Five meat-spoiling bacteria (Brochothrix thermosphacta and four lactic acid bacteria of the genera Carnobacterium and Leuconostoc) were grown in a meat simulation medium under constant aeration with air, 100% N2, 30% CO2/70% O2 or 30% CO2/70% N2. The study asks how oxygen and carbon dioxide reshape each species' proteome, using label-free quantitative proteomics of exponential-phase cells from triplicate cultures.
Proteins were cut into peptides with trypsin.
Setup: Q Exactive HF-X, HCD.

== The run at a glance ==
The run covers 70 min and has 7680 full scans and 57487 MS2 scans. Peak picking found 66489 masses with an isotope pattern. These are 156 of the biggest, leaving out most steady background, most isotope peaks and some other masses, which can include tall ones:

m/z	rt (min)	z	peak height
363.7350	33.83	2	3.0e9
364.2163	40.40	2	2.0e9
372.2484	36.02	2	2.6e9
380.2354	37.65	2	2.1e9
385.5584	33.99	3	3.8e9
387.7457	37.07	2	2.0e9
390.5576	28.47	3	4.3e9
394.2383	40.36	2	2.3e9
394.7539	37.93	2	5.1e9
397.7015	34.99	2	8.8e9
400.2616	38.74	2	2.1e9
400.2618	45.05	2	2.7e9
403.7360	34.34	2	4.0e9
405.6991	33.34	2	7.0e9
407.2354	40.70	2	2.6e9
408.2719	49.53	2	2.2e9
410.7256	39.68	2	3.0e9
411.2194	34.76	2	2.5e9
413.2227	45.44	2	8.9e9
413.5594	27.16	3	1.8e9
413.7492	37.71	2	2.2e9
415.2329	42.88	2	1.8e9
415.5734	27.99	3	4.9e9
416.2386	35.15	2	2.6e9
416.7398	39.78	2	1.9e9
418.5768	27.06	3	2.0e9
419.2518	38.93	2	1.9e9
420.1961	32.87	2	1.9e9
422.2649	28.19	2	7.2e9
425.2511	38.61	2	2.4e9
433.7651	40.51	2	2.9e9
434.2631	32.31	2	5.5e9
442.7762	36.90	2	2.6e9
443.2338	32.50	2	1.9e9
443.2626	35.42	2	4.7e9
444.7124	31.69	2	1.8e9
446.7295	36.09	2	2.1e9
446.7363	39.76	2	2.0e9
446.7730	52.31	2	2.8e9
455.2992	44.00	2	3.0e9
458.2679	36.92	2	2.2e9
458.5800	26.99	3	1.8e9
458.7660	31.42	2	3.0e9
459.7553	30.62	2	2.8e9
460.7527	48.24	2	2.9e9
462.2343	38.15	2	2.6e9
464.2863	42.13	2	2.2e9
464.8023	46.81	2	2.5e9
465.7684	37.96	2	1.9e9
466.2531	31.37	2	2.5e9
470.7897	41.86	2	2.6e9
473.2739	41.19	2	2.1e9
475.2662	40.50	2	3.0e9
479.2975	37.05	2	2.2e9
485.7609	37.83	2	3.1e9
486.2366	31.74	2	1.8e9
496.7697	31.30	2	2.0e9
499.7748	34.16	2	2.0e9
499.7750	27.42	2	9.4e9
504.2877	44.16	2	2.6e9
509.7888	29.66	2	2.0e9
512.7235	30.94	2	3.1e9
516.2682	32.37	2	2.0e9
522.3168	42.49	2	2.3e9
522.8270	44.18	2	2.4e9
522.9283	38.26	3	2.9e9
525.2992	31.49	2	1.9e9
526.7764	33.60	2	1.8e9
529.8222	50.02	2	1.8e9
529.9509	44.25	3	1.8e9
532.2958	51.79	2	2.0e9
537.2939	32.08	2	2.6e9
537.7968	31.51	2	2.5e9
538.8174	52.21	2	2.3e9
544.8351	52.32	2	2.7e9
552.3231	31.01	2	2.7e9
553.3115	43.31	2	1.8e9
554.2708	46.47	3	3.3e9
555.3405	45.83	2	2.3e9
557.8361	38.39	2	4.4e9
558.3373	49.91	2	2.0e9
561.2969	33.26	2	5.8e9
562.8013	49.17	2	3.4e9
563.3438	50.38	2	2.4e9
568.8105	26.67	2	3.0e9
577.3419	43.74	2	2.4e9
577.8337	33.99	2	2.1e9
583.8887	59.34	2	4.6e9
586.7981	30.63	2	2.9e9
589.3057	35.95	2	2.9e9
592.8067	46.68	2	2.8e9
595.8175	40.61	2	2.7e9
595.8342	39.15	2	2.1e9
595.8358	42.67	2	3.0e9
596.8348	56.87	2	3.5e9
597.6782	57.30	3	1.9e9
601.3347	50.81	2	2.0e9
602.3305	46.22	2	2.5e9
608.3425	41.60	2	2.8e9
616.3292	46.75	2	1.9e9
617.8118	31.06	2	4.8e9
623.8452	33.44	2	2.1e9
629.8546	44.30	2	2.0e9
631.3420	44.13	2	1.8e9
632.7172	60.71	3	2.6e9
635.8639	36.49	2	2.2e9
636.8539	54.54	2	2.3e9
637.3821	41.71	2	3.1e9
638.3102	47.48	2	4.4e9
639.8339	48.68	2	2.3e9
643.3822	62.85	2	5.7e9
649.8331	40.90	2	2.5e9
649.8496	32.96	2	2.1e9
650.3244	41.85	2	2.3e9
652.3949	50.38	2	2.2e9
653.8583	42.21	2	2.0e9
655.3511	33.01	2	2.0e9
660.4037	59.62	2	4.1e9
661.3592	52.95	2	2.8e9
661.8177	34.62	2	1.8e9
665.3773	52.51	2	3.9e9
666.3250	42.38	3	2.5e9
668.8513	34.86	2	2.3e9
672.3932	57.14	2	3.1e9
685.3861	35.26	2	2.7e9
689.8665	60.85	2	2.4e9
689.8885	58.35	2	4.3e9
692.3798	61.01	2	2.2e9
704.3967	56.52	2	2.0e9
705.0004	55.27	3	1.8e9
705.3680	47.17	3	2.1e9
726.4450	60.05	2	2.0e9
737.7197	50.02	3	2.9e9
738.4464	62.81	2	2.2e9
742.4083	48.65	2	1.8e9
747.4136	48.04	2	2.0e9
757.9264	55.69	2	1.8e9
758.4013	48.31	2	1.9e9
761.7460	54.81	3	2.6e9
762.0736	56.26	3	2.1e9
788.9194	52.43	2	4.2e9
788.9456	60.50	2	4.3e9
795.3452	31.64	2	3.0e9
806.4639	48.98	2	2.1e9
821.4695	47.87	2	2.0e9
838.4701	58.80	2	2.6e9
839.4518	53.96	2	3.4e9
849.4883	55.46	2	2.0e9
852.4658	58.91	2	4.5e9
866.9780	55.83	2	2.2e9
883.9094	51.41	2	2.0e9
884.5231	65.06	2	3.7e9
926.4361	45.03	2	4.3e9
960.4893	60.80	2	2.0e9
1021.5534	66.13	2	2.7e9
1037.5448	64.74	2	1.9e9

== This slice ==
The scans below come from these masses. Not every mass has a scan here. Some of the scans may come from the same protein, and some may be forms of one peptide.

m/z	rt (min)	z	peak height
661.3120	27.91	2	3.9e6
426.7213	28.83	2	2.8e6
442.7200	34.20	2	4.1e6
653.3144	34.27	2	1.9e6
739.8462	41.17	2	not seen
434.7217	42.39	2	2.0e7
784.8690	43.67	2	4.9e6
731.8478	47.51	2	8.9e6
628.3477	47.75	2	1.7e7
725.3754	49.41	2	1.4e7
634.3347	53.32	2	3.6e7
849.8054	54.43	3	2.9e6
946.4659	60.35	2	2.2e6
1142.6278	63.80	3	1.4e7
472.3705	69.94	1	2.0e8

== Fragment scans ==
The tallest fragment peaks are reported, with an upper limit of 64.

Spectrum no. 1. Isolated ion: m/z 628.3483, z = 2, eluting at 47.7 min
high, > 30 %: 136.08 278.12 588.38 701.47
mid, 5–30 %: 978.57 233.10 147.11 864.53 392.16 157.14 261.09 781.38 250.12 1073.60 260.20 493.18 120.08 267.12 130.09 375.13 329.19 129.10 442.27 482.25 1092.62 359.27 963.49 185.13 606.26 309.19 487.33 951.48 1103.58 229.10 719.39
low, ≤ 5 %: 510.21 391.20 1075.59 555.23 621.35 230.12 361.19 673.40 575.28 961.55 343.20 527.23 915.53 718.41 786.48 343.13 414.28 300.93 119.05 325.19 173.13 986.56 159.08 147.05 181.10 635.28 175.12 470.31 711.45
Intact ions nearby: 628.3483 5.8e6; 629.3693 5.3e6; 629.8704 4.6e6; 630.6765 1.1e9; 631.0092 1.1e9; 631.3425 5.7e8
Candidates:
  YNNYITQVIK	firm
Source protein: Putative peptidoglycan glycosyltransferase (Penicillin-binding protein) (BTBSAS_210019, A0A2X0QIQ3)
Peak labels: 129.10 is y1-18, 130.09 is y1-17, 136.08 is immonium Y, 147.11 is y1, 229.10 is int NN, 230.12 is int TQ, 250.12 is a2, 260.20 is y2, 261.09 is b2-17, 278.12 is b2, 325.19 is int ITQ-18, 329.19 is int TQV, 343.20 is int ITQ, 359.27 is y3, 375.13 is b3-17, 391.20 is int NYI, 392.16 is b3, 442.27 is int ITQV, 470.31 is y4-17, 487.33 is y4, 555.23 is b4, 588.38 is y5, 701.47 is y6, 864.53 is y7, 961.55 is y8-17, 978.57 is y8, 1075.59 is y9-17, 1092.62 is y9
Probable co-eluting peptide: DSTGIC[Carbamidomethyl]FIGER, charge 2, m/z 627.80; its peaks: 175.12 is y1, 361.19 is y3, 621.35 is y5, 781.38 is y6, 951.48 is y8

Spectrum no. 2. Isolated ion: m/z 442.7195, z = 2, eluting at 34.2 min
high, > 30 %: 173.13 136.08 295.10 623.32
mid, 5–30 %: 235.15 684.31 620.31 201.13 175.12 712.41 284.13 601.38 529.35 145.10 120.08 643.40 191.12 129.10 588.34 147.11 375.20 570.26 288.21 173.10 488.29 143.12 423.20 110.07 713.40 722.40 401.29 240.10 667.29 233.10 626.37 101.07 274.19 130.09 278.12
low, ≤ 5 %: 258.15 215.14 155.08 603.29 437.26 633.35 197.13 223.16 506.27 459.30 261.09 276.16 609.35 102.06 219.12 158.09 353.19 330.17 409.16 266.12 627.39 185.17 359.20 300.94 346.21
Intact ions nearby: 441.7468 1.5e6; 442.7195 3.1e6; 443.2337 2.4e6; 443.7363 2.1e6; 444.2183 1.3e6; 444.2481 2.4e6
Candidates:
  SLNFM[Oxidation]EK	firm
Source protein: Putative peptidoglycan glycosyltransferase (Penicillin-binding protein) (BTBSAS_210019, A0A2X0QIQ3)
Peak labels: 102.06 is immonium E, 120.08 is immonium F, 129.10 is y1-18, 130.09 is y1-17, 147.11 is y1, 173.13 is a2, 201.13 is b2, 258.15 is y2-18, 276.16 is y2, 359.20 is y3-64, 409.16 is int NFM[Oxidation], 423.20 is y3, 506.27 is y4-64, 570.26 is y4, 620.31 is y5-64, 667.29 is y5-17, 684.31 is y5

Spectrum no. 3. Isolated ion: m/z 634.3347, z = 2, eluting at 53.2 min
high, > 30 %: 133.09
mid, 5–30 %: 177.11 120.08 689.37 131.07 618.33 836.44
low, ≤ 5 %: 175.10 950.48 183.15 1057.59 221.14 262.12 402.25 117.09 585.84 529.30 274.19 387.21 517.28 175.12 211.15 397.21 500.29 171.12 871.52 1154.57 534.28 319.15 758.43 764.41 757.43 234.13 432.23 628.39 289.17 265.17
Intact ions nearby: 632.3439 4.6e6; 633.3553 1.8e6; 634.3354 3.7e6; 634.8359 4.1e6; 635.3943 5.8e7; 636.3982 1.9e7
Candidates:
  LGFNFATDINR	firm
Source protein: Putative peptidoglycan glycosyltransferase (Penicillin-binding protein) (BTBSAS_210019, A0A2X0QIQ3)
Peak labels: 120.08 is immonium F, 171.12 is b2, 175.12 is y1, 289.17 is y2, 319.15 is int GFN, 402.25 is y3, 432.23 is b4, 517.28 is y4, 618.33 is y5, 689.37 is y6, 836.44 is y7, 950.48 is y8, 1154.57 is y10

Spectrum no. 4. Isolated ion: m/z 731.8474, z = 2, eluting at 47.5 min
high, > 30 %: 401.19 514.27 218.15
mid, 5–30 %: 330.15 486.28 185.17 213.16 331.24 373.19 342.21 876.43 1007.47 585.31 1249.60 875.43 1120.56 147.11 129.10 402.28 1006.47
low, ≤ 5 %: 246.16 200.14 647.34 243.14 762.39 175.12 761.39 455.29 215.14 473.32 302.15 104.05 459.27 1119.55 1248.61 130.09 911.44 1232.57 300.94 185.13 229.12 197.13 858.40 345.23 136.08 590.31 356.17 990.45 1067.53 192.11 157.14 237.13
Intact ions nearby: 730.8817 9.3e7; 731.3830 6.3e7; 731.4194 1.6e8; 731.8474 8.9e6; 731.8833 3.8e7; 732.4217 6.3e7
Candidates:
  YTMGVWTGYEQK	good
Source protein: Putative peptidoglycan glycosyltransferase (Penicillin-binding protein) (BTBSAS_210019, A0A2X0QIQ3)
Peak labels: 104.05 is immonium M, 130.09 is y1-17, 136.08 is immonium Y, 147.11 is y1, 237.13 is a2, 911.44 is y7, 1067.53 is y9

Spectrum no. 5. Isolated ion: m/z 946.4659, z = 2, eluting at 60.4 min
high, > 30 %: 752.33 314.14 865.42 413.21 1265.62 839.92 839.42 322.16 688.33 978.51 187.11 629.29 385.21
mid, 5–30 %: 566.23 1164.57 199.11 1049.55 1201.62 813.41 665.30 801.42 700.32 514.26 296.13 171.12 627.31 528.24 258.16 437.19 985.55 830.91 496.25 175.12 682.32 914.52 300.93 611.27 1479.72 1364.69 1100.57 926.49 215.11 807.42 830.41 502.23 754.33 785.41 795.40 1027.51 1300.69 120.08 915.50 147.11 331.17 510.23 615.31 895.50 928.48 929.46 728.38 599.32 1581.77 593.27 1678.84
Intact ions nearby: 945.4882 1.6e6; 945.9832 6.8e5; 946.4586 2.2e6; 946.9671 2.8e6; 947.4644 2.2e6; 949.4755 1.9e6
Candidates:
  DVPTDVTDALISVEDM[Oxidation]R	firm
Source protein: Putative peptidoglycan glycosyltransferase (Penicillin-binding protein) (BTBSAS_210019, A0A2X0QIQ3)
Peak labels: 171.12 is int PT-28, 175.12 is y1, 187.11 is a2, 199.11 is int PT, 215.11 is b2, 258.16 is y2-64, 296.13 is int PTD-18, 314.14 is int PTD, 322.16 is y2, 385.21 is a4, 413.21 is b4, 437.19 is y3, 502.23 is y4-64, 510.23 is b5-18, 514.26 is int PTDVT, 528.24 is b5, 566.23 is y4, 599.32 is a6, 627.31 is b6, 629.29 is int PTDVTD, 665.30 is y5, 688.33 is y6-64, 752.33 is y6, 801.42 is y7-64, 807.42 is y15-64^2, 830.41 is y15-18^2, 830.91 is y15-17^2, 839.42 is y15^2, 839.92 is y15^2 isotope, 865.42 is y7, 978.51 is y8, 985.55 is y9-64, 1027.51 is b10, 1049.55 is y9, 1100.57 is y10-64, 1164.57 is y10, 1201.62 is y11-64, 1265.62 is y11, 1300.69 is y12-64, 1364.69 is y12, 1479.72 is y13

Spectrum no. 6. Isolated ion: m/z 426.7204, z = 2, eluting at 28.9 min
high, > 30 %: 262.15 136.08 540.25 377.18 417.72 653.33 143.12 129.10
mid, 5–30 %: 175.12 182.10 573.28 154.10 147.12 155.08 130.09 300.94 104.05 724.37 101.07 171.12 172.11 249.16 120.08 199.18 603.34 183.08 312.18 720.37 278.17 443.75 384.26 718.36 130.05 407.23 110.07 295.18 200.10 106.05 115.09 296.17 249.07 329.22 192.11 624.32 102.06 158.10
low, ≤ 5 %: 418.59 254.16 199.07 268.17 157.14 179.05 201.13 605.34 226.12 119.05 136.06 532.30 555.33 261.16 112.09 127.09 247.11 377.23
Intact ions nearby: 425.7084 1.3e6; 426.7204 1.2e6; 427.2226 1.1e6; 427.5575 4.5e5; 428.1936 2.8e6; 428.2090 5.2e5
Candidates:
  QALYDSR	firm
Source protein: Putative peptidoglycan glycosyltransferase (Penicillin-binding protein) (BTBSAS_210019, A0A2X0QIQ3)
Peak labels: 101.07 is a1, 112.09 is immonium R-17, 136.08 is immonium Y, 158.10 is y1-17, 172.11 is a2, 175.12 is y1, 182.10 is b2-18, 183.08 is b2-17, 200.10 is b2, 262.15 is y2, 295.18 is b3-18, 296.17 is b3-17, 377.18 is y3, 417.72 is precursor-18^2, 540.25 is y4, 573.28 is b5-18, 653.33 is y5, 724.37 is y6

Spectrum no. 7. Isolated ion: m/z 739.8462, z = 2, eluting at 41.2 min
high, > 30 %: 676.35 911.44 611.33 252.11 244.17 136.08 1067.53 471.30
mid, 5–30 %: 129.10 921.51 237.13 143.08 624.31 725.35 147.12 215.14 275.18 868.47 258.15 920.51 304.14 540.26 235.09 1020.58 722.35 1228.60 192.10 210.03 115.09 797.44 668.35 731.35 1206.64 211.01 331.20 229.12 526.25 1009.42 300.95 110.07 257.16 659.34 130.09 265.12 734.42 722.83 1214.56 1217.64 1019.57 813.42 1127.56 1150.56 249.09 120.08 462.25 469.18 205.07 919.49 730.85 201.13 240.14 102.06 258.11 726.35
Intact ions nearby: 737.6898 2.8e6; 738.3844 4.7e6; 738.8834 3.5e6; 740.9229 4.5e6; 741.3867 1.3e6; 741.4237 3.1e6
Relative to scan 4, this peptide measures about 16.00 Da heavier. Recurring here: that scan's y1, y7 and y9.
Candidates:
  YTM[Oxidation]GVWTGYEQK	firm
Source protein: Putative peptidoglycan glycosyltransferase (Penicillin-binding protein) (BTBSAS_210019, A0A2X0QIQ3)
Peak labels: 102.06 is immonium E, 129.10 is y1-18, 130.09 is y1-17, 136.08 is immonium Y, 147.12 is y1, 237.13 is a2, 257.16 is y2-18, 258.15 is y2-17, 265.12 is b2, 275.18 is y2, 304.14 is int M[Oxidation]GV, 469.18 is b4, 624.31 is y5, 725.35 is y6, 911.44 is y7, 1067.53 is y9, 1150.56 is y10-64, 1214.56 is y10

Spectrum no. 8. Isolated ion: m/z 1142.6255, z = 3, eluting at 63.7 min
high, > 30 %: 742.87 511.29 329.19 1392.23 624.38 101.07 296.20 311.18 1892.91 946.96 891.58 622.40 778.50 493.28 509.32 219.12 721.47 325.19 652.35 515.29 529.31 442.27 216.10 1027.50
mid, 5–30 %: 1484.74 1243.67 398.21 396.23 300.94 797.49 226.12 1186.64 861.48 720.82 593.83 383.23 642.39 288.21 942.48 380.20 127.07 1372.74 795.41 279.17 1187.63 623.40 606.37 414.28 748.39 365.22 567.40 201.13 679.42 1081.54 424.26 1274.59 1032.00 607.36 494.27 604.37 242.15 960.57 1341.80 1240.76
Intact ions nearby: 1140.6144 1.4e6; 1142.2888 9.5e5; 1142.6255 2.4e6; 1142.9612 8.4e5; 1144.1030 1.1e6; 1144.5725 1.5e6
Candidates:
  LSQLSIPQVALLVGIPNSPNELNPYDHPEAAK selected as M+1	good
Source protein: Putative peptidoglycan glycosyltransferase (Penicillin-binding protein) (BTBSAS_210019, A0A2X0QIQ3)
Peak labels: 101.07 is immonium Q, 201.13 is b2, 311.18 is b3-18, 325.19 is int PQV, 329.19 is b3, 396.23 is int PQVA, 414.28 is a4, 424.26 is b4-18, 442.27 is b4, 509.32 is int PQVAL, 511.29 is b5-18, 515.29 is y5, 529.31 is b5, 622.40 is int PQVALL, 624.38 is b6-18, 642.39 is b6, 652.35 is y6, 946.96 is y17^2, 1027.50 is y9, 1032.00 is y19^2, 1081.54 is y20^2, 1392.23 is y26^2, 1892.91 is y17

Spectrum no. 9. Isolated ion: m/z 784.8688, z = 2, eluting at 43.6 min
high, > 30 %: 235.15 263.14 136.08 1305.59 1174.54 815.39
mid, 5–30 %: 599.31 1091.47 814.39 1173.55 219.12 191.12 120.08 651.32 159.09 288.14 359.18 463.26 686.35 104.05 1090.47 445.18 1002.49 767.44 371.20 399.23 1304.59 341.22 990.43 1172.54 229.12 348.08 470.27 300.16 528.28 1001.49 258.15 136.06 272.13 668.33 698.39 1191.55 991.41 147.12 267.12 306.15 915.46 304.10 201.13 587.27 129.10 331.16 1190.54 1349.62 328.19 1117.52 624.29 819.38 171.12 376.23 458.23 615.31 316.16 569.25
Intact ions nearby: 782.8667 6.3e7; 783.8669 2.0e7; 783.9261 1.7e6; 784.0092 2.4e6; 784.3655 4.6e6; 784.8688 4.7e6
Candidates:
  VYMGDSVYGMSTGAK selected as M+3	firm
Source protein: Putative peptidoglycan glycosyltransferase (Penicillin-binding protein) (BTBSAS_210019, A0A2X0QIQ3)
Peak labels: 104.05 is immonium M, 129.10 is y1-18, 136.08 is immonium Y, 147.12 is y1, 201.13 is y2-17, 235.15 is a2, 258.15 is y3-17, 263.14 is b2, 304.10 is int MGD, 376.23 is y4, 463.26 is y5, 651.32 is y7, 814.39 is y8, 815.39 is y8 isotope, 1172.54 is y12, 1173.55 is y12 isotope, 1174.54 is y12 2nd isotope

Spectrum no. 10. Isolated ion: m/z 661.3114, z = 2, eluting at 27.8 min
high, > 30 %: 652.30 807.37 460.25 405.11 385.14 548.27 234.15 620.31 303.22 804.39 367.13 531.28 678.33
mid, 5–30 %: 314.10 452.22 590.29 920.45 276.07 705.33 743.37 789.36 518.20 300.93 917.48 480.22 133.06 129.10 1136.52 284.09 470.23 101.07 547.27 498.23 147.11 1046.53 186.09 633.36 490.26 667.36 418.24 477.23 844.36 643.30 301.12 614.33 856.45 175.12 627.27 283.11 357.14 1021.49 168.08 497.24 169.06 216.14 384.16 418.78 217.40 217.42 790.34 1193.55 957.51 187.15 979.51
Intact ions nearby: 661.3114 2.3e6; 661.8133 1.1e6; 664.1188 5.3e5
Candidates:
  QGDTIEM[Oxidation]APESK	firm
Source protein: Putative peptidoglycan glycosyltransferase (Penicillin-binding protein) (BTBSAS_210019, A0A2X0QIQ3)
Peak labels: 101.07 is a1, 129.10 is y1-18, 147.11 is y1, 168.08 is b2-18, 169.06 is b2-17, 186.09 is b2, 216.14 is y2-18, 234.15 is y2, 283.11 is b3-18, 284.09 is b3-17, 301.12 is b3, 384.16 is b4-18, 385.14 is b4-17, 452.22 is y8-17^2, 460.25 is y4, 497.24 is b5-18, 498.23 is b5-17, 531.28 is y5, 614.33 is y6-64, 627.27 is b6-17, 652.30 is precursor-18^2, 678.33 is y6, 789.36 is y7-18, 790.34 is y7-17, 807.37 is y7, 844.36 is b8-18, 856.45 is y8-64, 920.45 is y8, 1136.52 is y10, 1193.55 is y11

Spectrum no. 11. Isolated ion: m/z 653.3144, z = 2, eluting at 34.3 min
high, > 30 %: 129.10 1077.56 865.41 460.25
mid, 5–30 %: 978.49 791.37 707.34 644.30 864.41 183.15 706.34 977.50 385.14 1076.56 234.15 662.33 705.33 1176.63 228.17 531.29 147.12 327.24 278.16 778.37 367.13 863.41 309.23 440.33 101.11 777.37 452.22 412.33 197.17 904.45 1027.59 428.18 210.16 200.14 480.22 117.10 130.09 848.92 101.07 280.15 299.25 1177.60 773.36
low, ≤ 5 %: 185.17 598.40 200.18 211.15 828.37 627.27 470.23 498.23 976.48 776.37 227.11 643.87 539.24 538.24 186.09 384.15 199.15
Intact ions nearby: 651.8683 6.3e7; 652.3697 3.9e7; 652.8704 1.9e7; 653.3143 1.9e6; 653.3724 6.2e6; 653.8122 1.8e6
Relative to scan 10, the neutral mass is about 15.99 Da lighter. Shared peaks include scan 10's b2, y1, y2, y4 and y5. Moved by the same mass: scan 10's y6 to 662.33, y7 to 791.37, y8 to 904.45.
Candidates:
  QGDTIEMAPESK	firm
Source protein: Putative peptidoglycan glycosyltransferase (Penicillin-binding protein) (BTBSAS_210019, A0A2X0QIQ3)
Peak labels: 101.07 is a1, 101.11 is immonium K, 129.10 is y1-18, 130.09 is y1-17, 147.12 is y1, 186.09 is b2, 234.15 is y2, 384.15 is b4-18, 385.14 is b4-17, 460.25 is y4, 498.23 is b5-17, 531.29 is y5, 627.27 is b6-17, 644.30 is precursor-18^2, 662.33 is y6, 773.36 is y7-18, 791.37 is y7, 828.37 is b8-18, 904.45 is y8
Probable co-eluting peptide: KVVISAPASGDMK, charge 2, m/z 651.87; its peaks: 228.17 is b2, 278.16 is y2, 327.24 is b3, 440.33 is b4, 598.40 is b6, 705.33 is y7, 776.37 is y8, 863.41 is y9

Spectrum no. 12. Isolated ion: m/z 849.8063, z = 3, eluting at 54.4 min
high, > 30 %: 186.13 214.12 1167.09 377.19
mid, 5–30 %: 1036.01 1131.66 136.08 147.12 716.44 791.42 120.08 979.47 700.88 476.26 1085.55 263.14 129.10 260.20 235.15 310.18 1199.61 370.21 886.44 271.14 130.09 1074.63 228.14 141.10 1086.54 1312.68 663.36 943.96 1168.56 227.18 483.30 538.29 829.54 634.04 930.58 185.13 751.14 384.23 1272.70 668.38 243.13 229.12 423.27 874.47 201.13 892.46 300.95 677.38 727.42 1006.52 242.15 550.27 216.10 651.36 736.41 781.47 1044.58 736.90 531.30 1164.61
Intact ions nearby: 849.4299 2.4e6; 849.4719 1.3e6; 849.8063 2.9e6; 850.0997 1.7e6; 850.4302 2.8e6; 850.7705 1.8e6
Candidates:
  IAGAAVANITGGFGSQGGSTLTQQVIK selected as M+1	good
Source protein: Putative peptidoglycan glycosyltransferase (Penicillin-binding protein) (BTBSAS_210019, A0A2X0QIQ3)
Peak labels: 120.08 is immonium F, 129.10 is y1-18, 130.09 is y1-17, 147.12 is y1, 185.13 is b2, 242.15 is b3, 260.20 is y2, 384.23 is b5, 483.30 is b6, 668.38 is b8, 716.44 is y6, 781.47 is b9, 874.47 is y18-18^2, 930.58 is y8, 1074.63 is y10, 1131.66 is y11

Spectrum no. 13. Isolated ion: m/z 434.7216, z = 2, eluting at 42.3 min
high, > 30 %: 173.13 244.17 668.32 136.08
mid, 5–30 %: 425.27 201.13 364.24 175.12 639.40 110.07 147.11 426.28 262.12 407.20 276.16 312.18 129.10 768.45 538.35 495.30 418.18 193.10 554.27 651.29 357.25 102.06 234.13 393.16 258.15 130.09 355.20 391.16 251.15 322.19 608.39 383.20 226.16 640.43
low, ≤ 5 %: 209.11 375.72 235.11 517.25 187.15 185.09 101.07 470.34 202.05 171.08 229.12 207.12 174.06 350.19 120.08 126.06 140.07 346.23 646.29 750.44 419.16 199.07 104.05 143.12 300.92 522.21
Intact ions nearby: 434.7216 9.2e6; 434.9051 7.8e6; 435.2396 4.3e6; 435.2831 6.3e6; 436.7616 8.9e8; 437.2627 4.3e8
Compared with scan 2, the neutral mass is about 16.00 Da lighter. The peaks in common include scan 2's b2, y1 and y2. Moved by the same mass: scan 2's y3 to 407.20, y4 to 554.27, y5 to 668.32.
Candidates:
  SLNFMEK	firm
Source protein: Putative peptidoglycan glycosyltransferase (Penicillin-binding protein) (BTBSAS_210019, A0A2X0QIQ3)
Peak labels: 102.06 is immonium E, 104.05 is immonium M, 120.08 is immonium F, 129.10 is y1-18, 130.09 is y1-17, 147.11 is y1, 173.13 is a2, 201.13 is b2, 258.15 is y2-18, 276.16 is y2, 393.16 is int NFM, 407.20 is y3, 522.21 is int NFME, 554.27 is y4, 651.29 is y5-17, 668.32 is y5
Probable co-eluting peptide: QSGYVETILHR, charge 3, m/z 434.90; its peaks: 175.12 is y1, 312.18 is y2, 425.27 is y3, 538.35 is y4, 639.40 is y5, 768.45 is y6

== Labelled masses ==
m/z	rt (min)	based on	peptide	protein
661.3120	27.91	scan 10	QGDTIEM[Oxidation]APESK	Putative peptidoglycan glycosyltransferase (Penicillin-binding protein) (A0A2X0QIQ3)
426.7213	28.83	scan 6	QALYDSR	Putative peptidoglycan glycosyltransferase (Penicillin-binding protein) (A0A2X0QIQ3)
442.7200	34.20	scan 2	SLNFM[Oxidation]EK	Putative peptidoglycan glycosyltransferase (Penicillin-binding protein) (A0A2X0QIQ3)
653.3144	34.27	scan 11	QGDTIEMAPESK	Putative peptidoglycan glycosyltransferase (Penicillin-binding protein) (A0A2X0QIQ3)
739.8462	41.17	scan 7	YTM[Oxidation]GVWTGYEQK	Putative peptidoglycan glycosyltransferase (Penicillin-binding protein) (A0A2X0QIQ3)
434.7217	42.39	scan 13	SLNFMEK	Putative peptidoglycan glycosyltransferase (Penicillin-binding protein) (A0A2X0QIQ3)
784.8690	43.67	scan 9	VYMGDSVYGMSTGAK selected as M+3	Putative peptidoglycan glycosyltransferase (Penicillin-binding protein) (A0A2X0QIQ3)
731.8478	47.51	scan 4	YTMGVWTGYEQK	Putative peptidoglycan glycosyltransferase (Penicillin-binding protein) (A0A2X0QIQ3)
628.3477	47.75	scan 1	YNNYITQVIK	Putative peptidoglycan glycosyltransferase (Penicillin-binding protein) (A0A2X0QIQ3)
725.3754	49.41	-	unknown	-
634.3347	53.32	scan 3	LGFNFATDINR	Putative peptidoglycan glycosyltransferase (Penicillin-binding protein) (A0A2X0QIQ3)
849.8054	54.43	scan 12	IAGAAVANITGGFGSQGGSTLTQQVIK selected as M+1	Putative peptidoglycan glycosyltransferase (Penicillin-binding protein) (A0A2X0QIQ3)
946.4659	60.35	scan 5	DVPTDVTDALISVEDM[Oxidation]R	Putative peptidoglycan glycosyltransferase (Penicillin-binding protein) (A0A2X0QIQ3)
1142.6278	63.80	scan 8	LSQLSIPQVALLVGIPNSPNELNPYDHPEAAK selected as M+1	Putative peptidoglycan glycosyltransferase (Penicillin-binding protein) (A0A2X0QIQ3)
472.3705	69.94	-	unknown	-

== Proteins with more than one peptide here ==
- Scans 1, 2, 3, 4, 5, 6, 7, 8, 9, 10, 11, 12 and 13: 10 peptides of Putative peptidoglycan glycosyltransferase (Penicillin-binding protein) (BTBSAS_210019, A0A2X0QIQ3). These scans cover residues 106-122, 134-160, 201-215, 222-253, 304-313, 389-399, 454-460, 476-482, 535-546 and 617-628 of its 797 residues.